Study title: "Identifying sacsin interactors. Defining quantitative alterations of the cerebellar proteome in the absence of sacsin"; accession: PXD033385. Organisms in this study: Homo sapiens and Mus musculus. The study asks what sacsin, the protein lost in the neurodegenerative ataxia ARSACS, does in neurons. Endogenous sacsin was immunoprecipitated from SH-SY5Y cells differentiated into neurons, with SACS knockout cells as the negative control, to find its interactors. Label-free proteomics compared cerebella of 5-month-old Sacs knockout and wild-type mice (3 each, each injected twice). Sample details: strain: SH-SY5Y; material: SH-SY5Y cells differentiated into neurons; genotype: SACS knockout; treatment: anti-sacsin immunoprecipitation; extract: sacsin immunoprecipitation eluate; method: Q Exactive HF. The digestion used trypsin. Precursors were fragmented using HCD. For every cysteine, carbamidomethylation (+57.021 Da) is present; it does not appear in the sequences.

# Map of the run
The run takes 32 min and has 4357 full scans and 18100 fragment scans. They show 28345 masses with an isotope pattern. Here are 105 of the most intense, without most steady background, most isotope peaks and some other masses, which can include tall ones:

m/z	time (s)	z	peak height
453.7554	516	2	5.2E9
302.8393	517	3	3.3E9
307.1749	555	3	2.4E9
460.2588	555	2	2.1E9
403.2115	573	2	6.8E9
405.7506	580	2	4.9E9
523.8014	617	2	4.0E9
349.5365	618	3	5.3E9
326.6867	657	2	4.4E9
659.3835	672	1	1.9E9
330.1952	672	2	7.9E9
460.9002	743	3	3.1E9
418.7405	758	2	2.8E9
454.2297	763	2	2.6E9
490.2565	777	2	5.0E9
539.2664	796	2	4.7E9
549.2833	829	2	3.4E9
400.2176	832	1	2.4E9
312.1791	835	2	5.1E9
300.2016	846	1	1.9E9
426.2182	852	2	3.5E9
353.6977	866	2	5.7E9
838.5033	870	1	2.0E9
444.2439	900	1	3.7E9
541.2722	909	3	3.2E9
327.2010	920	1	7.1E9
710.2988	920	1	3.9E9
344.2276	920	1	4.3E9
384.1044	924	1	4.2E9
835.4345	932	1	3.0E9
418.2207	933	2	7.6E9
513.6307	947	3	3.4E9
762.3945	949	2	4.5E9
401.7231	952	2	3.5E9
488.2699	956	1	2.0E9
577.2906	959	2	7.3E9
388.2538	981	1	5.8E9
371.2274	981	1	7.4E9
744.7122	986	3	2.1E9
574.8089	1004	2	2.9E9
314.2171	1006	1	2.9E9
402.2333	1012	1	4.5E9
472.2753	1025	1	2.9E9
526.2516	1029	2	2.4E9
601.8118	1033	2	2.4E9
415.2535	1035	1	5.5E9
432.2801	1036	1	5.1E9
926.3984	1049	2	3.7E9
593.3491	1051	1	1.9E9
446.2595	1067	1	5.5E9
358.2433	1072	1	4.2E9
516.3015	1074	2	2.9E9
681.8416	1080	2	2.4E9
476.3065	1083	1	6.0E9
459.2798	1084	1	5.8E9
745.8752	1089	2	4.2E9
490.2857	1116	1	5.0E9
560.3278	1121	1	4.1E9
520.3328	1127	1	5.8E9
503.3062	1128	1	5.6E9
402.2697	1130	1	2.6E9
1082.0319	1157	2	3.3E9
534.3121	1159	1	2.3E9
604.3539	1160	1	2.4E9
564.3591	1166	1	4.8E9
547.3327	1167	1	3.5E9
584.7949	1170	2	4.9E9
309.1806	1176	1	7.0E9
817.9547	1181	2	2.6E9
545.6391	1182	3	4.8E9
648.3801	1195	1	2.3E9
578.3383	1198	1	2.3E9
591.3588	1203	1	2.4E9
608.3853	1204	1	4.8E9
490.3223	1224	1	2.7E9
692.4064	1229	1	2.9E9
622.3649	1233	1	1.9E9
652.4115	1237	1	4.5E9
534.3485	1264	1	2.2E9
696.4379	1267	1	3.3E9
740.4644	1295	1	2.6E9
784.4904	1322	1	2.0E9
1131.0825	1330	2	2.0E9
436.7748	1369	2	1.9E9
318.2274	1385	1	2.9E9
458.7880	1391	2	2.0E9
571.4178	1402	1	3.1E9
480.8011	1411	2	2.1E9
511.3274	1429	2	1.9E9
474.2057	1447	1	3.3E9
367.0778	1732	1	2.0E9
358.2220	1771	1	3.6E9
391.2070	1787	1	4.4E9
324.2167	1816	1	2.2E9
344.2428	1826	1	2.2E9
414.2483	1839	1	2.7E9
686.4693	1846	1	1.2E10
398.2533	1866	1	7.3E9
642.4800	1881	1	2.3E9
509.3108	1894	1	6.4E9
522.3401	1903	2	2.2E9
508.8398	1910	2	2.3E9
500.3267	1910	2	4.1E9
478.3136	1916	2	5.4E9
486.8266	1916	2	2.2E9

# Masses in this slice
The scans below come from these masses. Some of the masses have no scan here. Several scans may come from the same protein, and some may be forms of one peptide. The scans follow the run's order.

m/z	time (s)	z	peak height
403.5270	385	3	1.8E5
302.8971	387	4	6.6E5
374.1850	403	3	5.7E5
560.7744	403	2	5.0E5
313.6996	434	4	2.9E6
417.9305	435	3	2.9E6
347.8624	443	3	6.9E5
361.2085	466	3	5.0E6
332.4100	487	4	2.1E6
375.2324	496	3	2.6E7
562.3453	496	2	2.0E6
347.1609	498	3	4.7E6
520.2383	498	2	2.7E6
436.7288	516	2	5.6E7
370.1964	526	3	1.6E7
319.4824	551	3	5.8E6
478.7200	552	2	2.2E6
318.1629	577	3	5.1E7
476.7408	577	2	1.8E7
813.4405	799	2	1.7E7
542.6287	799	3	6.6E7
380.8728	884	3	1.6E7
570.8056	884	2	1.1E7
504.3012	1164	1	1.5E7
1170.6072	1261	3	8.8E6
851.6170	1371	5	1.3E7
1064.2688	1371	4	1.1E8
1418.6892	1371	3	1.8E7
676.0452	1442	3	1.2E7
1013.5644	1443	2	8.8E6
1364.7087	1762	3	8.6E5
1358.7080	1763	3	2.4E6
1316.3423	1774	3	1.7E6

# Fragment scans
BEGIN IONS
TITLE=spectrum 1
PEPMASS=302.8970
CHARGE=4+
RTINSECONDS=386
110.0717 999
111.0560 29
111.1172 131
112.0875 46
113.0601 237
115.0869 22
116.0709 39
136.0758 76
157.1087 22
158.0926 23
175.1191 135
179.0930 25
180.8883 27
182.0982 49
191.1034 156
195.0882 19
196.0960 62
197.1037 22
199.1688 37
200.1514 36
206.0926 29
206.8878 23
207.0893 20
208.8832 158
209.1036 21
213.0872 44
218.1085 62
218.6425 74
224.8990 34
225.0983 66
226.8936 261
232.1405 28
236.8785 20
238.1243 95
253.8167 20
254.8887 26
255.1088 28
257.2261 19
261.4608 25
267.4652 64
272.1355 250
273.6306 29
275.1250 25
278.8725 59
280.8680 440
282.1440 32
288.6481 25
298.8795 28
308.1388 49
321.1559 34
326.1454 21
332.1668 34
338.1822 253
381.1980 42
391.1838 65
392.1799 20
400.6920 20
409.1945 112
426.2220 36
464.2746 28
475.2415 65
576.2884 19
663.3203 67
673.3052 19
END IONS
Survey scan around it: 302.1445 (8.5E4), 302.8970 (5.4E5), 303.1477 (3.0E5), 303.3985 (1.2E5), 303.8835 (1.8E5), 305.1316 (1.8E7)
Best match: RDHHSTHYR (0.99)
Source protein: Secretogranin-1 (CHGB, P05060)
Marked peaks: {"y1": 175.1191, "y2": 338.1822, "y3": 475.2415, "y3^2": 238.1243, "y4": 576.2884, "y4^2": 288.6481, "y5": 663.3203, "y5^2": 332.1668, "y6^2": 400.6920, "y6^3": 267.4652, "b2": 272.1355, "b3": 409.1945, "b4^2": 273.6306, "y1-H2O": 157.1087, "y1-NH3": 158.0926, "y2-NH3": 321.1559, "y6-NH3^2": 392.1799, "b2-NH3": 255.1088, "b3-H2O": 391.1838, "b3-H2O^2": 196.0960, "b5-H2O^2": 308.1388, "a3": 381.1980, "int. HS-CO": 197.1037, "int. HS-H2O": 207.0893, "int. HS": 225.0983, "int. HH": 275.1250, "int. HST": 326.1454, "imm. H": 110.0717, "imm. R-NH3": 112.0875, "imm. Y": 136.0758}

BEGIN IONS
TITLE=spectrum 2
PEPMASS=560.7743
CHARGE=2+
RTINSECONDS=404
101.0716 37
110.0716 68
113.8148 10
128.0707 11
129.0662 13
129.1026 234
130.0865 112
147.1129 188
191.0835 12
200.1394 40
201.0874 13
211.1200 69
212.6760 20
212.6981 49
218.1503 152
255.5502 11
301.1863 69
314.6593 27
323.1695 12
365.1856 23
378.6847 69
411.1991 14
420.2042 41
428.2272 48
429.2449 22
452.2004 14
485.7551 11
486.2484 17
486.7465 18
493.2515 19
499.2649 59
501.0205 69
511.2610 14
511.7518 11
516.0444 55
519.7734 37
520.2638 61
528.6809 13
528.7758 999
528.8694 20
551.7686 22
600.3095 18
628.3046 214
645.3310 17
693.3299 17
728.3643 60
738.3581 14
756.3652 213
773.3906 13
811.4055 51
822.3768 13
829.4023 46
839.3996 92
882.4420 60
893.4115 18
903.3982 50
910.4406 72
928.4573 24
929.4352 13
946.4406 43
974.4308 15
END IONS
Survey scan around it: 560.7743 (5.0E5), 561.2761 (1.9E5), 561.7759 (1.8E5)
Best match: ARAEAEQM[Oxidation]AK (0.99)
Source protein: Flotillin-1 (FLOT1, O75955)
Marked peaks: {"y1": 147.1129, "y2": 218.1503, "y3": 365.1856, "y4": 493.2515, "y6": 693.3299, "y7": 822.3768, "y8": 893.4115, "b4": 428.2272, "b5": 499.2649, "b6": 628.3046, "b6^2": 314.6593, "b7": 756.3652, "b7^2": 378.6847, "b8": 903.3982, "b8^2": 452.2004, "b9": 974.4308, "y1-H2O": 129.1026, "y1-NH3": 130.0865, "y2-H2O": 200.1394, "y3-CH4SO": 301.1863, "y4-CH4SO": 429.2449, "y8-CH4SO": 829.4023, "b2-NH3": 211.1200, "b4-NH3": 411.1991, "b7-H2O": 738.3581, "b8-CH4SO": 839.3996, "b9-CH4SO": 910.4406, "a6": 600.3095, "a9": 946.4406, "precursor-CH4SO^2": 528.7758, "precursor-H2O^2": 551.7686, "imm. Q": 101.0716}

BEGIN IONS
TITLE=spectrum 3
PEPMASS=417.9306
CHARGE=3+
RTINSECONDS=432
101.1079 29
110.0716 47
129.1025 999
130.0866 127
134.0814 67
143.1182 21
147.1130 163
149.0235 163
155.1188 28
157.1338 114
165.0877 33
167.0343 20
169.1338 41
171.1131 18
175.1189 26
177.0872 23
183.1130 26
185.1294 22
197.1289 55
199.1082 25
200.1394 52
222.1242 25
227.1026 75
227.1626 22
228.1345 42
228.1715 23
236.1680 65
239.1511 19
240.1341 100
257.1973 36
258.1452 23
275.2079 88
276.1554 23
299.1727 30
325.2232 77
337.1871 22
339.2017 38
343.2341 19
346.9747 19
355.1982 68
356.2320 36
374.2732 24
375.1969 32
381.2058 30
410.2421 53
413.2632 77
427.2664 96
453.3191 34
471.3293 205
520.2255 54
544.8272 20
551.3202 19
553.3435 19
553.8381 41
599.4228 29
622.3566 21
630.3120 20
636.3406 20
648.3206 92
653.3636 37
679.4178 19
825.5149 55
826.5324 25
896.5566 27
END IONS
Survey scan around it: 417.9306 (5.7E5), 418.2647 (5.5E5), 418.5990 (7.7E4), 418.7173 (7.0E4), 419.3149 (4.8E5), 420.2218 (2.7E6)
Best match: KQVAPEKPVKK (0.99)
Source protein: Activated RNA polymerase II transcriptional coactivator p15 (SUB1, P53999)
Marked peaks: {"y1": 147.1130, "y2": 275.2079, "y3": 374.2732, "y4": 471.3293, "y4^2": 236.1680, "y5": 599.4228, "y7": 825.5149, "y7^2": 413.2632, "y8": 896.5566, "b3": 356.2320, "b4": 427.2664, "b6": 653.3636, "b10^2": 553.3435, "y1-H2O": 129.1025, "y1-NH3": 130.0866, "y2-H2O": 257.1973, "y4-H2O": 453.3191, "y10-NH3^2": 553.8381, "b2-H2O": 239.1511, "b2-NH3": 240.1341, "b3-NH3": 339.2017, "b4-NH3": 410.2421, "b6-NH3": 636.3406, "b10-NH3^2": 544.8272, "a1": 101.1079, "int. QVA": 299.1727, "int. KPV": 325.2232, "int. PEK-H2O": 337.1871, "int. PEK": 355.1982, "int. PEKPV": 551.3202, "int. PEKPVK": 679.4178}

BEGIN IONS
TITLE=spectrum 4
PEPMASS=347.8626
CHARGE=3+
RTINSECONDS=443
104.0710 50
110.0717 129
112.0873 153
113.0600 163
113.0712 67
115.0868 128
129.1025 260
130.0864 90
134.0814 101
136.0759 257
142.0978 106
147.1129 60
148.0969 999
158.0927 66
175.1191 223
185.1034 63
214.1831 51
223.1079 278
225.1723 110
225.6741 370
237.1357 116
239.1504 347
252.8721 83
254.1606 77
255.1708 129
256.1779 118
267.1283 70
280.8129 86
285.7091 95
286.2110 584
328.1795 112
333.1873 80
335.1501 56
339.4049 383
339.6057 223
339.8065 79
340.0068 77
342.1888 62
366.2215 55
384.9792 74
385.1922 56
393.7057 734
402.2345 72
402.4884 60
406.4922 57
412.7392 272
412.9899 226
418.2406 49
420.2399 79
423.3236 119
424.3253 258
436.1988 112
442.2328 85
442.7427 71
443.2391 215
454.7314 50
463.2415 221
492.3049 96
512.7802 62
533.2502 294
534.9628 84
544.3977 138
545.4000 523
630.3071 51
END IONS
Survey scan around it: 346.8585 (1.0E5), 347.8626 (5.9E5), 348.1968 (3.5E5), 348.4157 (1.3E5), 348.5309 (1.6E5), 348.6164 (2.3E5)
Best match: VRPRPTCR (0.99)
Source protein: Zinc finger CCCH domain-containing protein 18 (ZC3H18, Q86VM9)
Marked peaks: {"y1": 175.1191, "y2": 335.1501, "y3": 436.1988, "y4": 533.2502, "y4^2": 267.1283, "y6^2": 393.7057, "b2": 256.1779, "b4^2": 255.1708, "y1-NH3": 158.0927, "y6-NH3^2": 385.1922, "y7-NH3^2": 463.2415, "b2-NH3": 239.1504, "b4-NH3": 492.3049, "precursor-NH3^3": 342.1888, "imm. R-NH3": 112.0873}

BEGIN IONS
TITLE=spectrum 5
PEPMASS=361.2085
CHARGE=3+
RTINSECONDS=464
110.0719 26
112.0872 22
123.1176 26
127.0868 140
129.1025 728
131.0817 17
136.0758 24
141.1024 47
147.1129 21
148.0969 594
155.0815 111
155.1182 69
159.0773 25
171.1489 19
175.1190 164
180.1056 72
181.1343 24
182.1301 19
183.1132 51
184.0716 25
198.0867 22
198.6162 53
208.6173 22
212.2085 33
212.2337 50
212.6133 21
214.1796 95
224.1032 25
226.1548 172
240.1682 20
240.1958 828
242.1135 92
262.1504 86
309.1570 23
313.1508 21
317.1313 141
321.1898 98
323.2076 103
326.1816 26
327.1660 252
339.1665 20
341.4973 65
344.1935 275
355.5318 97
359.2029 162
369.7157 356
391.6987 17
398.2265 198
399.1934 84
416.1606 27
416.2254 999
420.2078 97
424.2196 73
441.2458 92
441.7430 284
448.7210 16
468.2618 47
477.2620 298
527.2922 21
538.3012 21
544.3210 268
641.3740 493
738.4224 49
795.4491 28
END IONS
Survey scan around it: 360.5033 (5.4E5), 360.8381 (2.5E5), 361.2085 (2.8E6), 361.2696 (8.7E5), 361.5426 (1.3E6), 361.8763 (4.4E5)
Best match: KASGPPKGPSR (0.99)
Source protein: Cysteine-rich protein 2 (CRIP2, P52943)
Marked peaks: {"y1": 175.1190, "y2": 262.1504, "y3": 359.2029, "y3^2": 180.1056, "y4": 416.2254, "y4^2": 208.6173, "y5": 544.3210, "y6": 641.3740, "y6^2": 321.1898, "y7": 738.4224, "y7^2": 369.7157, "y8": 795.4491, "y8^2": 398.2265, "y9^2": 441.7430, "y10^2": 477.2620, "b4": 344.1935, "b5": 441.2458, "b6": 538.3012, "y5-NH3": 527.2922, "y10-H2O^2": 468.2618, "b2-H2O": 182.1301, "b2-NH3": 183.1132, "b4-H2O": 326.1816, "b4-NH3": 327.1660, "b5-NH3": 424.2196, "b5-NH3^2": 212.6133, "precursor-NH3^3": 355.5318, "int. GP-CO": 127.0868, "int. AS-CO": 131.0817, "int. GP": 155.0815, "int. AS": 159.0773, "int. SGP-H2O": 224.1032, "int. PK": 226.1548, "int. SGP": 242.1135, "int. ASGP": 313.1508, "int. PPK": 323.2076, "int. SGPP": 339.1665, "imm. R-NH3": 112.0872}

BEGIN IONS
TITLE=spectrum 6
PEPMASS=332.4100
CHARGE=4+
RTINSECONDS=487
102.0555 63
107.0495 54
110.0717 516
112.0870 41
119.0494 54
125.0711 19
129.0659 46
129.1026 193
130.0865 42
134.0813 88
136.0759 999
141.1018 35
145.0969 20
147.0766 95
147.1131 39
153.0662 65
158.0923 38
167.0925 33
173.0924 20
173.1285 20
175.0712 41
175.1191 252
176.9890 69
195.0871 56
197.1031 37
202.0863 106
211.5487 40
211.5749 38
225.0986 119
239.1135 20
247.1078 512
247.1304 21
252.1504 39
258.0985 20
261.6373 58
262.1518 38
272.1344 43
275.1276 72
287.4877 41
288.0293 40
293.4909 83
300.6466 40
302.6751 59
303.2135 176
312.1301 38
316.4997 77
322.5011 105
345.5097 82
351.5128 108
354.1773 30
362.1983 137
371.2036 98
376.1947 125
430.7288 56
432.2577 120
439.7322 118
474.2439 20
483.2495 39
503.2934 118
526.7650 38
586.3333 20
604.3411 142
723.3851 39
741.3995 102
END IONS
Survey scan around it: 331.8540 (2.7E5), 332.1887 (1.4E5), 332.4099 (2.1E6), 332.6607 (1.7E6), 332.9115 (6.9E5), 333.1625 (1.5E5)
Best match: [Gln->pyro-Glu]-QYSSHHTAEKR (0.99)
Source protein: Secretogranin-1 (CHGB, P05060)
Marked peaks: {"y1": 175.1191, "y2": 303.2135, "y3": 432.2577, "y4": 503.2934, "y4^2": 252.1504, "y5": 604.3411, "y5^2": 302.6751, "y6": 741.3995, "y6^2": 371.2036, "y7^2": 439.7322, "y7^3": 293.4909, "y8^2": 483.2495, "y8^3": 322.5011, "y9^2": 526.7650, "y9^3": 351.5128, "y1-NH3": 158.0923, "y5-H2O": 586.3333, "y6-H2O": 723.3851, "y6-H2O^2": 362.1983, "y7-H2O^2": 430.7288, "y8-H2O^2": 474.2439, "a2": 247.1078, "int. TA-CO": 145.0969, "int. SS-CO": 147.0766, "int. TA": 173.0924, "int. SS": 175.0712, "int. SH-CO": 197.1031, "int. SH": 225.0986, "int. HT": 239.1135, "int. HH-CO": 247.1304, "int. HH": 275.1276, "int. SSH": 312.1301, "imm. E": 102.0555, "imm. H": 110.0717, "imm. R-NH3": 112.0870, "imm. Y": 136.0759}

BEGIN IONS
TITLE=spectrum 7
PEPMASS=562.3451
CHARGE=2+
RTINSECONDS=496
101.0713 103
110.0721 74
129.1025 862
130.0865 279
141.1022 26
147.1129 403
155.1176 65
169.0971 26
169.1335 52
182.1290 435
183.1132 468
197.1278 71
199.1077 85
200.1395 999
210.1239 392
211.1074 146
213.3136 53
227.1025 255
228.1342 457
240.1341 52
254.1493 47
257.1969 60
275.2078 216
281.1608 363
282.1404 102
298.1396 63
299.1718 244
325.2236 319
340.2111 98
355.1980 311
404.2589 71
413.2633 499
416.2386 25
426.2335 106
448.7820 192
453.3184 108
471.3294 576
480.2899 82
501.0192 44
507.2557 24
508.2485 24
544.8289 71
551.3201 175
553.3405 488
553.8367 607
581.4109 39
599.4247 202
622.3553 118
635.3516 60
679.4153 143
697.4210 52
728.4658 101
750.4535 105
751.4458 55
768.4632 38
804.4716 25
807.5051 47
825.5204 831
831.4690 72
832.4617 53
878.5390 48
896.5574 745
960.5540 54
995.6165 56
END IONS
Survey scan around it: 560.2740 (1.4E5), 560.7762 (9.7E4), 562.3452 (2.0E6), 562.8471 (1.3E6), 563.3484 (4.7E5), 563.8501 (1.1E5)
Against scan 3, this peptide measures about 128.09 Da lighter. Shared peaks include that scan's y1, y2, y4, y5, y7, y7^2 and y8. Shifted by that mass: scan 3's b3 to 228.1342 (b2 here), b4 to 299.1718 (b3 here).
Best match: QVAPEKPVKK (0.99)
Source protein: Activated RNA polymerase II transcriptional coactivator p15 (SUB1, P53999)
Marked peaks: {"y1": 147.1129, "y2": 275.2078, "y4": 471.3294, "y5": 599.4247, "y6": 728.4658, "y7": 825.5204, "y7^2": 413.2633, "y8": 896.5574, "y8^2": 448.7820, "y9": 995.6165, "b2": 228.1342, "b3": 299.1718, "y1-H2O": 129.1025, "y1-NH3": 130.0865, "y2-H2O": 257.1969, "y4-H2O": 453.3184, "y7-H2O": 807.5051, "y7-H2O^2": 404.2589, "y8-H2O": 878.5390, "b2-H2O": 210.1239, "b2-NH3": 211.1074, "b3-H2O": 281.1608, "b5-H2O": 507.2557, "b6-H2O": 635.3516, "b8-H2O": 831.4690, "b8-NH3": 832.4617, "b8-H2O^2": 416.2386, "b9-NH3": 960.5540, "b9-H2O^2": 480.2899, "a1": 101.0713, "a2": 200.1395, "precursor-H2O^2": 553.3405, "precursor-NH3^2": 553.8367, "int. AP-CO": 141.1022, "int. AP": 169.0971, "int. PV-CO": 169.1335, "int. PV": 197.1278, "int. PE-CO": 199.1077, "int. PE": 227.1025, "int. APE": 298.1396, "int. KPV": 325.2236, "int. PEK": 355.1980, "int. APEK": 426.2335, "int. PEKPV": 551.3201, "int. PEKPVK": 679.4153}

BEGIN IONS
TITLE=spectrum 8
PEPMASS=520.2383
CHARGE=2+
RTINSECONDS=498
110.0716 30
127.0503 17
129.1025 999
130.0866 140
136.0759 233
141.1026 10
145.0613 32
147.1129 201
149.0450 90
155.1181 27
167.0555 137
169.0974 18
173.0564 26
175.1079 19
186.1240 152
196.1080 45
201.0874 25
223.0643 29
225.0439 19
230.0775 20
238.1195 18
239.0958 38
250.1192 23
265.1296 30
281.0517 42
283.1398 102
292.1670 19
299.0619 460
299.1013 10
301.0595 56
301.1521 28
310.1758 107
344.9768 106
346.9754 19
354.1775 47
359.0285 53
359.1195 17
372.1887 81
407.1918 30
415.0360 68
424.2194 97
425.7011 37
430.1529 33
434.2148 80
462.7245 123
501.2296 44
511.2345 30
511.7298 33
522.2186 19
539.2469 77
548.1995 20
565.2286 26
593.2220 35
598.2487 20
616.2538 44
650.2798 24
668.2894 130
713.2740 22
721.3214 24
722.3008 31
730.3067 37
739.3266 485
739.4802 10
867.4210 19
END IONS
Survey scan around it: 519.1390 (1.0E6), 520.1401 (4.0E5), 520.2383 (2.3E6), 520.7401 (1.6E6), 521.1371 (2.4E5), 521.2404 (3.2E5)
Best match: N[Deamidated]GKAEDNYK (0.99)
Marked peaks: {"y1": 147.1129, "y2": 310.1758, "y3": 424.2194, "y4": 539.2469, "y5": 668.2894, "y6": 739.3266, "y7": 867.4210, "y7^2": 434.2148, "y8^2": 462.7245, "b2": 173.0564, "b3": 301.1521, "b4": 372.1887, "b5": 501.2296, "b6": 616.2538, "b7": 730.3067, "y1-H2O": 129.1025, "y1-NH3": 130.0866, "y2-H2O": 292.1670, "y3-NH3": 407.1918, "y4-NH3": 522.2186, "y5-H2O": 650.2798, "y6-H2O": 721.3214, "y6-NH3": 722.3008, "y7-NH3^2": 425.7011, "b3-H2O": 283.1398, "b4-H2O": 354.1775, "b6-H2O": 598.2487, "b7-NH3": 713.2740, "a2": 145.0613, "precursor-H2O^2": 511.2345, "precursor-NH3^2": 511.7298, "int. GK": 186.1240, "int. AE": 201.0874, "int. DN": 230.0775, "int. EDN": 359.1195, "imm. Y": 136.0759}

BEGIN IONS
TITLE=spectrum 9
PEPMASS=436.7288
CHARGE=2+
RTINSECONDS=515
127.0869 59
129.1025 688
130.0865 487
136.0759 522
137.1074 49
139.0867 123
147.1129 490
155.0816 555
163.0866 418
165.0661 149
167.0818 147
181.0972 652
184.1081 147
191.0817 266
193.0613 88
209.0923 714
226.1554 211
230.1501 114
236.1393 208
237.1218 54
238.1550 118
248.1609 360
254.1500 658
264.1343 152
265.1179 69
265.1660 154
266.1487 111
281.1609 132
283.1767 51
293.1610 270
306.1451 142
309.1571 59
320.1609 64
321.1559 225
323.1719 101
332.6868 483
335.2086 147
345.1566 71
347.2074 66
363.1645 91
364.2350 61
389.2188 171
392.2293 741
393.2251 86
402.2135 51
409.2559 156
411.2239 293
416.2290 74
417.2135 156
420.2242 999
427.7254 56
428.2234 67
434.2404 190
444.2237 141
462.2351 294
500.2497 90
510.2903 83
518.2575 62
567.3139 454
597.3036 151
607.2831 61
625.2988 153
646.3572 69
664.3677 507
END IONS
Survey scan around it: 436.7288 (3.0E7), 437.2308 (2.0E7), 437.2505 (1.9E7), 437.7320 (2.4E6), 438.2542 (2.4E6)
Best match: no peptide assigned

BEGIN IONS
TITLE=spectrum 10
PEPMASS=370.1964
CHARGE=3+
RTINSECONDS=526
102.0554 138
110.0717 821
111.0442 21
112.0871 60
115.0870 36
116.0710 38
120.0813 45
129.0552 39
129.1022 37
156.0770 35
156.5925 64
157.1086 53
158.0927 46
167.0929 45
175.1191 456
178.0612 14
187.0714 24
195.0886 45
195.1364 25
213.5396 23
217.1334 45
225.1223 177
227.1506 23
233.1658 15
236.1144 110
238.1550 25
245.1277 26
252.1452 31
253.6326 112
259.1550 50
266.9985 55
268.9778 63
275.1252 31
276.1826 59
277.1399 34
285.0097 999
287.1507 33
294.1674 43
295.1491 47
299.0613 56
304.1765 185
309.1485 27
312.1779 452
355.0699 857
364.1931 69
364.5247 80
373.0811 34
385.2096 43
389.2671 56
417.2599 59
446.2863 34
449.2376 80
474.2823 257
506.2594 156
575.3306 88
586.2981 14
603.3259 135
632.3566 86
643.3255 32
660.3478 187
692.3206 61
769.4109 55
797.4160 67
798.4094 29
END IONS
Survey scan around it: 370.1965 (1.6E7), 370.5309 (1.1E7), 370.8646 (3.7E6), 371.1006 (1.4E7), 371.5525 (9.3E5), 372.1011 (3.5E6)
Best match: RFLGEGHHR (0.99)
Source protein: Secretogranin-1 (CHGB, P05060)
Marked peaks: {"y1": 175.1191, "y2": 312.1779, "y2^2": 156.5925, "y3": 449.2376, "y3^2": 225.1223, "y4": 506.2594, "y4^2": 253.6326, "y6": 692.3206, "b2": 304.1765, "b3": 417.2599, "b4": 474.2823, "b5": 603.3259, "b6": 660.3478, "y1-H2O": 157.1086, "y1-NH3": 158.0927, "y2-H2O": 294.1674, "y2-NH3": 295.1491, "y5-H2O^2": 309.1485, "b2-NH3": 287.1507, "b5-NH3": 586.2981, "b6-NH3": 643.3255, "a2": 276.1826, "a3": 389.2671, "a4": 446.2863, "a5": 575.3306, "a6": 632.3566, "precursor-H2O^3": 364.1931, "precursor-NH3^3": 364.5247, "int. GH-CO": 167.0929, "int. GE": 187.0714, "int. GH": 195.0886, "int. HH": 275.1252, "imm. E": 102.0554, "imm. H": 110.0717, "imm. R-NH3": 112.0871, "imm. F": 120.0813}

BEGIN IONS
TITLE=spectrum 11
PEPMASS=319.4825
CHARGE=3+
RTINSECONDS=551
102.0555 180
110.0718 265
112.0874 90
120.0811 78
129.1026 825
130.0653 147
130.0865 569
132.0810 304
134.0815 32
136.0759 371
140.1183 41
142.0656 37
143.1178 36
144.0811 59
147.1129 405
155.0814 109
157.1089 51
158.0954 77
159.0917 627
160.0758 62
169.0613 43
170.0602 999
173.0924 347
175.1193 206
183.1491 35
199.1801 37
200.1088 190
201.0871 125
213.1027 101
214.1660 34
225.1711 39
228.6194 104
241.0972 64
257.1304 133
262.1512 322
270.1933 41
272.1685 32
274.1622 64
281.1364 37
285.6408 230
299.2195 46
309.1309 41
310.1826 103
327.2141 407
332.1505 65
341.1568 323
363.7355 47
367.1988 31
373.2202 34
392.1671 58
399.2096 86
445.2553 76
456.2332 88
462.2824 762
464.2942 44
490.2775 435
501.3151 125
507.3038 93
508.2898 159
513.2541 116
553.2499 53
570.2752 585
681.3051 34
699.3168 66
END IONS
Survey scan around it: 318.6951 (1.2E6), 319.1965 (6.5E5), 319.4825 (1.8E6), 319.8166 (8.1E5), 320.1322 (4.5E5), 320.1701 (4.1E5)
Best match: WAEGGGHSR (0.99)
Source protein: Secretogranin-1 (CHGB, P05060)
Marked peaks: {"y1": 175.1193, "y2": 262.1512, "y3": 399.2096, "y3^2": 200.1088, "y4": 456.2332, "y4^2": 228.6194, "y5": 513.2541, "y5^2": 257.1304, "y6": 570.2752, "y6^2": 285.6408, "y7": 699.3168, "y1-H2O": 157.1089, "y6-NH3": 553.2499, "y7-H2O": 681.3051, "y7-H2O^2": 341.1568, "int. GGGH": 309.1309, "imm. E": 102.0555, "imm. H": 110.0718, "imm. R-NH3": 112.0874, "imm. W": 159.0917}

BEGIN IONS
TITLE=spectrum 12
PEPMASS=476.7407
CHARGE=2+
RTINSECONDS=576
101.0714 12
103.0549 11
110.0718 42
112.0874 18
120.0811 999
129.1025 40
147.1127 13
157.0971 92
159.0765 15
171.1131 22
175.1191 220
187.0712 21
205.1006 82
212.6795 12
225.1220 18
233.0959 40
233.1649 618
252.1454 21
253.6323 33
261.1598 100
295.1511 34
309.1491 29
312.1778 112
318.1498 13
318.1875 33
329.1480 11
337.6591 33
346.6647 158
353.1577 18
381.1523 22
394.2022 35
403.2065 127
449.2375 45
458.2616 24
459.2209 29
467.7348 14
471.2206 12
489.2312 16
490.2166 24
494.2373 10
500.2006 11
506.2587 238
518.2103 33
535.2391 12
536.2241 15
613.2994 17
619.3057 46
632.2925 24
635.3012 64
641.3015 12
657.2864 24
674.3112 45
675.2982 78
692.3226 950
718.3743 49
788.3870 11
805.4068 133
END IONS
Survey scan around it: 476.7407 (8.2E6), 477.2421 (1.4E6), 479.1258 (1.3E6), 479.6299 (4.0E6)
Relative to scan 10, this peptide measures about 156.10 Da lighter. The peaks in common include that scan's y1, y2, y3, y4, y4^2 and y6. Shifted by that mass: scan 10's b3 to 261.1598 (b2 here).
Best match: FLGEGHHR (0.99)
Source protein: Secretogranin-1 (CHGB, P05060)
Marked peaks: {"y1": 175.1191, "y2": 312.1778, "y3": 449.2375, "y4": 506.2587, "y4^2": 253.6323, "y5": 635.3012, "y6": 692.3226, "y6^2": 346.6647, "y7": 805.4068, "y7^2": 403.2065, "b2": 261.1598, "b6": 641.3015, "y2-NH3": 295.1511, "y4-NH3": 489.2312, "y5-H2O^2": 309.1491, "y6-H2O": 674.3112, "y6-NH3": 675.2982, "y6-H2O^2": 337.6591, "y7-NH3": 788.3870, "y7-H2O^2": 394.2022, "a2": 233.1649, "precursor-H2O^2": 467.7348, "int. GE-CO": 159.0765, "int. LG": 171.1131, "int. GE": 187.0712, "int. GEGH": 381.1523, "imm. H": 110.0718, "imm. R-NH3": 112.0874, "imm. F": 120.0811}

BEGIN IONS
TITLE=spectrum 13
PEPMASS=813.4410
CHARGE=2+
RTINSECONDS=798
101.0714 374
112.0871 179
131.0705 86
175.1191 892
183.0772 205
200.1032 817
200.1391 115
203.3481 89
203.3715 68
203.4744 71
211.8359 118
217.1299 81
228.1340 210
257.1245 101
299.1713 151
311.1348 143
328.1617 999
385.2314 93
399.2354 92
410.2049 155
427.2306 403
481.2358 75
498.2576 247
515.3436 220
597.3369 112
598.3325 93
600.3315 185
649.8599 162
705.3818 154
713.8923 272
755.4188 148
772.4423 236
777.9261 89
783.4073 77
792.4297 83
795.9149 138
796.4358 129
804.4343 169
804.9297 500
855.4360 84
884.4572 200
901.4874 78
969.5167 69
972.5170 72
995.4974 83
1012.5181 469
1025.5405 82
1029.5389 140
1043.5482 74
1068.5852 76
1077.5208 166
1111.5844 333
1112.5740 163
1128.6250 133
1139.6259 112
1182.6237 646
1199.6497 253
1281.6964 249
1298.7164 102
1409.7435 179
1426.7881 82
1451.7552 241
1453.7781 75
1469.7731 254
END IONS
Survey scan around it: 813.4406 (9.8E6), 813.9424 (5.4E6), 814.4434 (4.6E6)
Best match: AQQVAVQEQEIARR (0.99)
Source protein: Flotillin-1 (FLOT1, O75955)
Marked peaks: {"y1": 175.1191, "y4": 515.3436, "y6": 772.4423, "y7": 901.4874, "y8": 1029.5389, "y9": 1128.6250, "y10": 1199.6497, "y10^2": 600.3315, "y11": 1298.7164, "y11^2": 649.8599, "y12": 1426.7881, "y12^2": 713.8923, "y13^2": 777.9261, "b2": 200.1032, "b3": 328.1617, "b4": 427.2306, "b6": 597.3369, "b13": 1451.7552, "y3-NH3": 385.2314, "y6-NH3": 755.4188, "y7-NH3": 884.4572, "y8-NH3": 1012.5181, "y9-NH3": 1111.5844, "y10-NH3": 1182.6237, "y11-NH3": 1281.6964, "y12-NH3": 1409.7435, "y12-NH3^2": 705.3818, "b2-NH3": 183.0772, "b3-NH3": 311.1348, "b4-NH3": 410.2049, "b5-NH3": 481.2358, "a4": 399.2354, "precursor-H2O^2": 804.4343, "precursor-NH3^2": 804.9297, "int. QV-CO": 200.1391, "int. QV": 228.1340, "int. QQ": 257.1245, "int. QVA": 299.1713, "imm. Q": 101.0714, "imm. R-NH3": 112.0871}

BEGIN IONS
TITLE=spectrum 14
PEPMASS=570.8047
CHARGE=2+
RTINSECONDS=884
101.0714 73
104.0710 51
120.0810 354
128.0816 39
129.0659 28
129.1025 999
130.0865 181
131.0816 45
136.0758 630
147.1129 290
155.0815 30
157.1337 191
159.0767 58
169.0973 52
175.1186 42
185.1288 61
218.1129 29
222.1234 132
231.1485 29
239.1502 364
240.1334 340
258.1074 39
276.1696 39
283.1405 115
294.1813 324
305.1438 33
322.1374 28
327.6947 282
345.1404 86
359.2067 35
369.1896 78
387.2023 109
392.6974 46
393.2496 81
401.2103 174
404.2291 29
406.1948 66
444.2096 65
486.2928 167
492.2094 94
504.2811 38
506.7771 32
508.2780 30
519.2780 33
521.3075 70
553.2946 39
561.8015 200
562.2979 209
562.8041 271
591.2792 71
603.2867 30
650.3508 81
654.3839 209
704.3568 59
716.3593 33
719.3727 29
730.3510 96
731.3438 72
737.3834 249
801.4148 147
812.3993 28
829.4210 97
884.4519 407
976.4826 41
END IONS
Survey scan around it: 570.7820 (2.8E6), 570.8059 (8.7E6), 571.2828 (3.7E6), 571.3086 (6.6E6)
Best match: QKFSEQVFK (0.99)
Source protein: Flotillin-1 (FLOT1, O75955)
Marked peaks: {"y1": 147.1129, "y2": 294.1813, "y3": 393.2496, "y4": 521.3075, "y5": 650.3508, "y6": 737.3834, "y7": 884.4519, "y8^2": 506.7771, "b3": 404.2291, "y1-H2O": 129.1025, "y1-NH3": 130.0865, "y2-H2O": 276.1696, "y4-NH3": 504.2811, "y6-H2O": 719.3727, "b2-H2O": 239.1502, "b2-NH3": 240.1334, "b3-NH3": 387.2023, "b6-H2O": 730.3510, "b7-H2O": 829.4210, "b8-H2O": 976.4826, "a1": 101.0714, "precursor-H2O^2": 561.8015, "precursor-NH3^2": 562.2979, "int. EQ": 258.1074, "int. SEQ": 345.1404, "int. SEQV": 444.2096, "int. FSEQ": 492.2094, "imm. F": 120.0810, "precursor-NH3^2 iso1": 562.8041}

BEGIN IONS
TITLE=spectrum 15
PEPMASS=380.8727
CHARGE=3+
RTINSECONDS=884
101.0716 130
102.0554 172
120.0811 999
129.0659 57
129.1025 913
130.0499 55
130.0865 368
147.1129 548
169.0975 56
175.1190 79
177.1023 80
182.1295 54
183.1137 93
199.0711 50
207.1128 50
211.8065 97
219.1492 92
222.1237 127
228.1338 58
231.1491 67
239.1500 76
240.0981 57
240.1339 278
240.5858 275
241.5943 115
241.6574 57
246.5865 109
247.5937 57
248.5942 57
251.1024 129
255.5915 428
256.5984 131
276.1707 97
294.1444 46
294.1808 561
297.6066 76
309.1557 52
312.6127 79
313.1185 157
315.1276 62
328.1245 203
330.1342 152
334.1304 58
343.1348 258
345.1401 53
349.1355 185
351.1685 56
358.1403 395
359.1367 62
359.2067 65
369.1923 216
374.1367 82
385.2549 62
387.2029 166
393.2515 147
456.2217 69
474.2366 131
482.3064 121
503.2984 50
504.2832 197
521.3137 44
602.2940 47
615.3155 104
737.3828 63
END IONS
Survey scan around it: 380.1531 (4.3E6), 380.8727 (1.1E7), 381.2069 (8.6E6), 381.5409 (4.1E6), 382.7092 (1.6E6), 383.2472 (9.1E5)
The same neutral mass as scan 14, in a different charge state and at about the same time. Shared peaks include scan 14's y1, y2, y3, y4 and y6.
Best match: QKFSEQVFK (0.99)
Source protein: Flotillin-1 (FLOT1, O75955)
Marked peaks: {"y1": 147.1129, "y2": 294.1808, "y3": 393.2515, "y4": 521.3137, "y6": 737.3828, "y6^2": 369.1923, "y1-H2O": 129.1025, "y1-NH3": 130.0865, "y2-H2O": 276.1707, "y4-H2O": 503.2984, "y4-NH3": 504.2832, "b2-H2O": 239.1500, "b2-NH3": 240.1339, "b2-H2O^2": 120.0811, "b3-NH3": 387.2029, "b4-NH3": 474.2366, "b5-H2O": 602.2940, "a1": 101.0716, "int. SEQ": 345.1401, "imm. E": 102.0554}

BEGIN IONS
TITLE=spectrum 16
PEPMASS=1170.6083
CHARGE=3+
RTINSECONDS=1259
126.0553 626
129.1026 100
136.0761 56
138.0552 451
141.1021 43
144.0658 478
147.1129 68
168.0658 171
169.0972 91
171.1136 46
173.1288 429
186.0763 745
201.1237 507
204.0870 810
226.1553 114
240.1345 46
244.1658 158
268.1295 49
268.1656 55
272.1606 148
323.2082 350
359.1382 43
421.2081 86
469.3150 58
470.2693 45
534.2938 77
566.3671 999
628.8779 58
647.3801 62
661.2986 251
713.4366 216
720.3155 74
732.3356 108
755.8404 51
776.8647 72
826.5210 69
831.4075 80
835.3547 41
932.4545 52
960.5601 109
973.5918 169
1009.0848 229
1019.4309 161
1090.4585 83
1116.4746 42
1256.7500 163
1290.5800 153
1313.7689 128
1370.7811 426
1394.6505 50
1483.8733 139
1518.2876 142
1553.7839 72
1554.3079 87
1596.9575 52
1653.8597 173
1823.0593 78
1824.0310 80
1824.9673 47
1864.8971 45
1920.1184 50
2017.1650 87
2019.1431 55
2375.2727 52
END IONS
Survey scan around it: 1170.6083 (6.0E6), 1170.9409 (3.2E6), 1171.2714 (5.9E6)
Best match: TVAPSTCSKPTCPPPELLGGPSVFIFPPKPK with O-linked sugar of composition HexNAc1 (+203.079 Da); the site is not settled (0.90)
Marked peaks: {"y1": 147.1129, "y2": 244.1658, "y4": 469.3150, "y5": 566.3671, "y6": 713.4366, "y7": 826.5210, "y8": 973.5918, "y11": 1256.7500, "y11^2": 628.8779, "y12": 1313.7689, "y13": 1370.7811, "y14": 1483.8733, "y15": 1596.9575, "y17": 1823.0593, "y18": 1920.1184, "y18^2": 960.5601, "y19": 2017.1650, "y19^2": 1009.0848, "y22": 2375.2727, "y28^2": 1518.2876, "b2": 201.1237, "b3": 272.1606, "b9": 932.4545, "b12": 1290.5800, "y1-H2O": 129.1026, "y2-H2O": 226.1553, "a2": 173.1288, "HexNAc fragment oxonium": 138.0552, "HexNAc fragment oxonium": 144.0658, "HexNAc-2H2O oxonium": 168.0658, "HexNAc-H2O oxonium": 186.0763, "HexNAc oxonium": 204.0870, "Y0^2": 1653.8597, "int. AP-CO": 141.1021, "int. AP": 169.0972, "int. VA": 171.1136, "int. VAP": 268.1656, "int. PPK": 323.2082, "int. PTC": 359.1382, "int. PPPE": 421.2081, "int. PPPEL": 534.2938, "int. PPPELL": 647.3801, "int. PSTCSK": 661.2986}

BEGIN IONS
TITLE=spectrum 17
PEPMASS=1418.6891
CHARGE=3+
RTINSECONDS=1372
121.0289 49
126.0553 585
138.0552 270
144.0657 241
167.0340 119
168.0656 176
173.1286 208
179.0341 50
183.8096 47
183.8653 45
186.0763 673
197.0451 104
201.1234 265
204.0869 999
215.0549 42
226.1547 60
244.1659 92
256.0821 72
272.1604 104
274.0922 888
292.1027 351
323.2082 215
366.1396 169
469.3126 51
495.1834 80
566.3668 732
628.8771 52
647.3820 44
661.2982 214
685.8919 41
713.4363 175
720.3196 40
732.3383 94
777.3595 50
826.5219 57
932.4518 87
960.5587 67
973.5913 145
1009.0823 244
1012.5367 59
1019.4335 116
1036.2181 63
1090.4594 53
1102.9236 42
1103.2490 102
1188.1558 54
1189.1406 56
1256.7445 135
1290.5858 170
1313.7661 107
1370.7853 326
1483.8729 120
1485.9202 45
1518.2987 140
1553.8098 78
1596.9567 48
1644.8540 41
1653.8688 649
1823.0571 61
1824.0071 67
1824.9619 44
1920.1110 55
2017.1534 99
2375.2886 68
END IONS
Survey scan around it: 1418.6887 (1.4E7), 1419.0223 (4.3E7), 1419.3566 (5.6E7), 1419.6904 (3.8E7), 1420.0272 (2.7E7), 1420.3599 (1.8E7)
Best match: TVAPSTCSKPTCPPPELLGGPSVFIFPPKPK with O-linked sugar of composition HexNAc1Hex1NeuAc2 (+947.323 Da); the site is not settled (0.90)
Marked peaks: {"y2": 244.1659, "y4": 469.3126, "y5": 566.3668, "y6": 713.4363, "y7": 826.5219, "y8": 973.5913, "y11": 1256.7445, "y11^2": 628.8771, "y12": 1313.7661, "y13": 1370.7853, "y13^2": 685.8919, "y14": 1483.8729, "y15": 1596.9567, "y17": 1823.0571, "y18": 1920.1110, "y18^2": 960.5587, "y19": 2017.1534, "y19^2": 1009.0823, "y22": 2375.2886, "y22^2": 1188.1558, "y28^2": 1518.2987, "y28^3": 1012.5367, "y29^2": 1553.8098, "y29^3": 1036.2181, "b2": 201.1234, "b3": 272.1604, "b9": 932.4518, "b12": 1290.5858, "y2-H2O": 226.1547, "a2": 173.1286, "HexNAc fragment oxonium": 138.0552, "HexNAc fragment oxonium": 144.0657, "HexNAc-2H2O oxonium": 168.0656, "HexNAc-H2O oxonium": 186.0763, "HexNAc oxonium": 204.0869, "NeuAc-H2O oxonium": 274.0922, "NeuAc oxonium": 292.1027, "HexHexNAc oxonium": 366.1396, "Y0^3": 1102.9236, "Y0^2": 1653.8688, "int. PPK": 323.2082, "int. PPPELL": 647.3820, "int. PSTCSK": 661.2982, "Y0^3 iso1": 1103.2490}

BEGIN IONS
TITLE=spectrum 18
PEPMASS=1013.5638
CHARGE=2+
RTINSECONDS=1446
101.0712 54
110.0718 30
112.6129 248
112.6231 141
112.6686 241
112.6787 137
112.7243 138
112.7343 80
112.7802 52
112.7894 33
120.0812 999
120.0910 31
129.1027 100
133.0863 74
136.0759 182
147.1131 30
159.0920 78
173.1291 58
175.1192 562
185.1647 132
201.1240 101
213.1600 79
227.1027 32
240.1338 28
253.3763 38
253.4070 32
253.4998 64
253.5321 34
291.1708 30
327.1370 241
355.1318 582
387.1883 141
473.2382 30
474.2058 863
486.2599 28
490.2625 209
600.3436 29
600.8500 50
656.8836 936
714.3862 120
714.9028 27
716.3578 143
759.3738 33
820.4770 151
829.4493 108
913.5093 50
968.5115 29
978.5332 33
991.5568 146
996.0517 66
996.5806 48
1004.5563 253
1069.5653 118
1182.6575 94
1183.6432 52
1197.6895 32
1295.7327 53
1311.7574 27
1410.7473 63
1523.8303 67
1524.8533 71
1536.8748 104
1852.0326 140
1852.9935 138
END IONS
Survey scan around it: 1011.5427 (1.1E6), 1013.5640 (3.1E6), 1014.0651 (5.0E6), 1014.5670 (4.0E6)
Best match: VTGEVLDILTRLPESVER (0.99)
Source protein: Flotillin-1 (FLOT1, O75955)
Marked peaks: {"y1": 175.1192, "y4": 490.2625, "y6": 716.3578, "y7": 829.4493, "y10^2": 600.3436, "y11^2": 656.8836, "y12^2": 714.3862, "y14^2": 820.4770, "y16^2": 913.5093, "b2": 201.1240, "b4": 387.1883, "b5": 486.2599, "b11": 1197.6895, "b14": 1536.8748, "b17": 1852.0326, "y4-NH3": 473.2382, "y8-NH3": 968.5115, "y9-NH3": 1069.5653, "y10-NH3": 1182.6575, "y11-NH3": 1295.7327, "y12-NH3": 1410.7473, "y13-NH3": 1523.8303, "b3-H2O": 240.1338, "a2": 173.1291, "precursor-H2O^2": 1004.5563, "int. VL-CO": 185.1647, "int. VL": 213.1600, "int. PE": 227.1027}

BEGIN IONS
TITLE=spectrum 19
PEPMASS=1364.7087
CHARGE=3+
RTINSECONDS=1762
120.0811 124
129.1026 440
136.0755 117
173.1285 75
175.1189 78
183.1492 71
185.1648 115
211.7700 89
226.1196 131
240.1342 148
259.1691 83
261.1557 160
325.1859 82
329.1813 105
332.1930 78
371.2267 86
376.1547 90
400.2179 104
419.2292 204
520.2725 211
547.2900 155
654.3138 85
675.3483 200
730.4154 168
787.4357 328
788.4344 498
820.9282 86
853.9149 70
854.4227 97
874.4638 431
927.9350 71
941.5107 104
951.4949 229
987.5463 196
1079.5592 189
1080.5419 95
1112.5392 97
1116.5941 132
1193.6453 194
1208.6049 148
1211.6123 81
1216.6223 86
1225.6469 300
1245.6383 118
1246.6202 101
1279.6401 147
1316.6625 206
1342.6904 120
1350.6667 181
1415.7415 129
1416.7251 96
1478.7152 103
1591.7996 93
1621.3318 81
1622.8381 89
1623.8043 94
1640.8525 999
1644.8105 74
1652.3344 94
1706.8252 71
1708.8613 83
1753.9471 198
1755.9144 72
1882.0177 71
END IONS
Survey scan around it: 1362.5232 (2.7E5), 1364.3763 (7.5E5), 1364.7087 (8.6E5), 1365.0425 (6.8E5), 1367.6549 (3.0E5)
Best match: KAEAFQLYQEAAQLDM[Oxidation]LLEKLPQVAEEISGPLTSANK isolated at M+2 (0.99)
Source protein: Flotillin-1 (FLOT1, O75955)
Marked peaks: {"y2": 261.1557, "y3": 332.1930, "y4": 419.2292, "y5": 520.2725, "y7": 730.4154, "y8": 787.4357, "y9": 874.4638, "y10": 987.5463, "y11": 1116.5941, "y12": 1245.6383, "y13": 1316.6625, "y14": 1415.7415, "y16": 1640.8525, "y16^2": 820.9282, "y17": 1753.9471, "y18": 1882.0177, "y18^2": 941.5107, "b3": 329.1813, "b4": 400.2179, "b5": 547.2900, "b6": 675.3483, "b7": 788.4344, "b8": 951.4949, "b9": 1079.5592, "b10": 1208.6049, "b11": 1279.6401, "b12": 1350.6667, "b13": 1478.7152, "b14": 1591.7996, "b15": 1706.8252, "b15^2": 853.9149, "b21^2": 1225.6469, "b29^2": 1652.3344, "y1-H2O": 129.1026, "y16-H2O": 1622.8381, "y16-NH3": 1623.8043, "b21-H2O^2": 1216.6223, "int. PQ": 226.1196, "int. PQV": 325.1859, "int. LEK": 371.2267, "int. LDM[Oxidation]": 376.1547, "int. PQVAEE": 654.3138, "imm. F": 120.0811, "imm. Y": 136.0755, "b15^2 iso1": 854.4227}

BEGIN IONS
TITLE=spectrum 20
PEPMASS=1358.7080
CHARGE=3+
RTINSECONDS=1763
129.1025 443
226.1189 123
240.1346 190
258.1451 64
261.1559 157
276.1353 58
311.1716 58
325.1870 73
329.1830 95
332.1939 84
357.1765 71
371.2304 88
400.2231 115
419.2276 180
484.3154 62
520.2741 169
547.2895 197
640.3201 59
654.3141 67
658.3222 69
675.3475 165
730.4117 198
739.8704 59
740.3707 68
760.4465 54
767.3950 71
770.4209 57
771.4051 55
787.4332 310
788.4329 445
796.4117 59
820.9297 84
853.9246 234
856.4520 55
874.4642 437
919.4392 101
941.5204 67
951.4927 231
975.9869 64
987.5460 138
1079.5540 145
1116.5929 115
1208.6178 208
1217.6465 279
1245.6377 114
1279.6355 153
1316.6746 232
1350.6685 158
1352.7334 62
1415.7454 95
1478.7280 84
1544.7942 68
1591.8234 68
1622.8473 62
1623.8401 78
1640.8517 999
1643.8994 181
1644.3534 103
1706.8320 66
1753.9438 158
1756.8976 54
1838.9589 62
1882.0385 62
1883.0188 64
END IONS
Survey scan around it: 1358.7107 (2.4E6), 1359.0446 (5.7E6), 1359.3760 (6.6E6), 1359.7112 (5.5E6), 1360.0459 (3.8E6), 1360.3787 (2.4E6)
Best match: KAEAFQLYQEAAQLDMLLEKLPQVAEEISGPLTSANK (0.99)
Source protein: Flotillin-1 (FLOT1, O75955)
Marked peaks: {"y2": 261.1559, "y3": 332.1939, "y4": 419.2276, "y5": 520.2741, "y7": 730.4117, "y8": 787.4332, "y9": 874.4642, "y10": 987.5460, "y11": 1116.5929, "y12": 1245.6377, "y13": 1316.6746, "y14": 1415.7454, "y16": 1640.8517, "y16^2": 820.9297, "y17": 1753.9438, "y18": 1882.0385, "y18^2": 941.5204, "b3": 329.1830, "b4": 400.2231, "b5": 547.2895, "b6": 675.3475, "b7": 788.4329, "b8": 951.4927, "b9": 1079.5540, "b11": 1279.6355, "b11^2": 640.3201, "b12": 1350.6685, "b13": 1478.7280, "b13^2": 739.8704, "b14": 1591.8234, "b14^2": 796.4117, "b15": 1706.8320, "b15^2": 853.9246, "b16^2": 919.4392, "b17^2": 975.9869, "b21^2": 1217.6465, "b29^2": 1644.3534, "y1-H2O": 129.1025, "y9-H2O": 856.4520, "y16-H2O": 1622.8473, "y16-NH3": 1623.8401, "b3-H2O": 311.1716, "b6-NH3": 658.3222, "b7-H2O": 770.4209, "b7-NH3": 771.4051, "int. PQ": 226.1189, "int. EK-H2O": 240.1346, "int. EK": 258.1451, "int. FQ": 276.1353, "int. PQV": 325.1870, "int. QLD": 357.1765, "int. LEK": 371.2304, "int. LLEK": 484.3154, "int. PQVAEE": 654.3141, "b13^2 iso1": 740.3707}

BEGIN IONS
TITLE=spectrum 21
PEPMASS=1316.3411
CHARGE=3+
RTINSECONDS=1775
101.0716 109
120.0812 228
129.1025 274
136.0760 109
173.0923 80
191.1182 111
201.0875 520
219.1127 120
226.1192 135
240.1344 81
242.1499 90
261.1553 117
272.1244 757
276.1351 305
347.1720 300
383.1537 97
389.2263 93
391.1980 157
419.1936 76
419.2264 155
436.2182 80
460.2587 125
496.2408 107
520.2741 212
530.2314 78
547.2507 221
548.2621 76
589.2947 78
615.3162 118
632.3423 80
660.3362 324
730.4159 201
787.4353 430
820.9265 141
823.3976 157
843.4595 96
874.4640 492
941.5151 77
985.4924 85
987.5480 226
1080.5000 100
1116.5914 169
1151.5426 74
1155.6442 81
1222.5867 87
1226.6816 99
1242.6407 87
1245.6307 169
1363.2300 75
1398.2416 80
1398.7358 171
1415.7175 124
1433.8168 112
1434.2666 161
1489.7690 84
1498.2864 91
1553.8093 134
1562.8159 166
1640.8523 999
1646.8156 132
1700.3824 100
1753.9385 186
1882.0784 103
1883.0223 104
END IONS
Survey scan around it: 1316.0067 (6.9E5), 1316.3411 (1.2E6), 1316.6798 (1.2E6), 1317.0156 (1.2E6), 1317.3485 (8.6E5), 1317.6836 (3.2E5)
Compared with scan 20, this peptide measures about 127.10 Da lighter. Shared peaks include scan 20's y10, y11, y12, y14, y16, y16^2, y17 and y18^2.
Best match: AEAFQLYQEAAQ[Deamidated]LDMLLEKLPQVAEEISGPLTSANK (0.50); alternatively AEAFQLYQEAAQLDMLLEKLPQVAEEISGPLTSANK isolated at M+1 (0.35)
A deamidated peptide is hard to tell from a heavier isotope of the unmodified one.
Source protein: Flotillin-1 (FLOT1, O75955)
Marked peaks, assuming the first: {"y2": 261.1553, "y4": 419.2264, "y5": 520.2741, "y7": 730.4159, "y8": 787.4353, "y9": 874.4640, "y10": 987.5480, "y11": 1116.5914, "y12": 1245.6307, "y14": 1415.7175, "y16": 1640.8523, "y16^2": 820.9265, "y17": 1753.9385, "y18^2": 941.5151, "y25^2": 1363.2300, "y26^2": 1398.7358, "y27^2": 1434.2666, "y29^2": 1562.8159, "b2": 201.0875, "b3": 272.1244, "b4": 419.1936, "b5": 547.2507, "b6": 660.3362, "b7": 823.3976, "b9": 1080.5000, "b10": 1151.5426, "b11": 1222.5867, "y1-H2O": 129.1025, "y28-H2O^2": 1489.7690, "y29-H2O^2": 1553.8093, "b5-NH3": 530.2314, "a2": 173.0923, "a4": 391.1980, "a6": 632.3423, "int. AF-CO": 191.1182, "int. AF": 219.1127, "int. PQ": 226.1192, "int. QL": 242.1499, "int. FQ": 276.1351, "int. AFQ": 347.1720, "int. AFQL": 460.2587, "imm. Q": 101.0716, "imm. F": 120.0812, "imm. Y": 136.0760}

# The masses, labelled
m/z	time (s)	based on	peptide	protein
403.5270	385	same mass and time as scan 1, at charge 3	RDHHSTHYR	CHGB
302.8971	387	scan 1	RDHHSTHYR	CHGB
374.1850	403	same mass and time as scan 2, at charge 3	ARAEAEQM[Oxidation]AK	FLOT1
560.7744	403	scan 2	ARAEAEQM[Oxidation]AK	FLOT1
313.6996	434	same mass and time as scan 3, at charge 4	KQVAPEKPVKK	SUB1
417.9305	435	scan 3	KQVAPEKPVKK	SUB1
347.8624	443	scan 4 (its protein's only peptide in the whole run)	VRPRPTCR	ZC3H18 (rests on one peptide)
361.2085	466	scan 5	KASGPPKGPSR	CRIP2
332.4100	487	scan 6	[Gln->pyro-Glu]-QYSSHHTAEKR	CHGB
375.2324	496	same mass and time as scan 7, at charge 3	QVAPEKPVKK	SUB1
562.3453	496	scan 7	QVAPEKPVKK	SUB1
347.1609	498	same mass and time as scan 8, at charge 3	N[Deamidated]GKAEDNYK	-
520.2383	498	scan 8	N[Deamidated]GKAEDNYK	-
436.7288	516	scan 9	no label	-
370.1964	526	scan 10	RFLGEGHHR	CHGB
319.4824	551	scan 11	WAEGGGHSR	CHGB
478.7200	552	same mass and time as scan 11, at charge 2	WAEGGGHSR	CHGB
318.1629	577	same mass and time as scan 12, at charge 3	FLGEGHHR	CHGB
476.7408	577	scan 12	FLGEGHHR	CHGB
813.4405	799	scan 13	AQQVAVQEQEIARR	FLOT1
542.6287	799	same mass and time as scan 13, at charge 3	AQQVAVQEQEIARR	FLOT1
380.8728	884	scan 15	QKFSEQVFK	FLOT1
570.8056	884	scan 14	QKFSEQVFK	FLOT1
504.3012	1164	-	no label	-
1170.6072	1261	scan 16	TVAPSTCSKPTCPPPELLGGPSVFIFPPKPK plus O-linked sugar of composition HexNAc1 (+203.079 Da), site not determined	-
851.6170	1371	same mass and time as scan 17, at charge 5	TVAPSTCSKPTCPPPELLGGPSVFIFPPKPK plus O-linked sugar of composition HexNAc1Hex1NeuAc2 (+947.323 Da), site not determined	-
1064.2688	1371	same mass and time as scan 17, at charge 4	TVAPSTCSKPTCPPPELLGGPSVFIFPPKPK and O-linked sugar of composition HexNAc1Hex1NeuAc2 (+947.323 Da), position not fixed by the fragments	-
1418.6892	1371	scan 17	TVAPSTCSKPTCPPPELLGGPSVFIFPPKPK with O-linked sugar of composition HexNAc1Hex1NeuAc2 (+947.323 Da); the site is not settled	-
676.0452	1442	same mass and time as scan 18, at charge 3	VTGEVLDILTRLPESVER	FLOT1
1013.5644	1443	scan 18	VTGEVLDILTRLPESVER	FLOT1
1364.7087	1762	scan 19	KAEAFQLYQEAAQLDM[Oxidation]LLEKLPQVAEEISGPLTSANK isolated at M+2	FLOT1
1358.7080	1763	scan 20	KAEAFQLYQEAAQLDMLLEKLPQVAEEISGPLTSANK	FLOT1
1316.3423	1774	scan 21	AEAFQLYQEAAQ[Deamidated]LDMLLEKLPQVAEEISGPLTSANK (uncertain)	FLOT1

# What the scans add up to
- Scans 1, 6, 10, 11 and 12: 5 peptides of Secretogranin-1 (CHGB, P05060). These scans cover residues 123-131, 325-333, 439-447 and 505-515 of its 677 residues.
- Scans 2, 13, 14, 15, 18, 19, 20 and 21: 6 peptides of Flotillin-1 (FLOT1, O75955). These scans cover residues 125-133, 262-275, 331-377 and 393-410 of its 427 residues.
- Scans 3 and 7: 2 peptides of Activated RNA polymerase II transcriptional coactivator p15 (SUB1, P53999). These scans cover residues 29-39 of its 127 residues.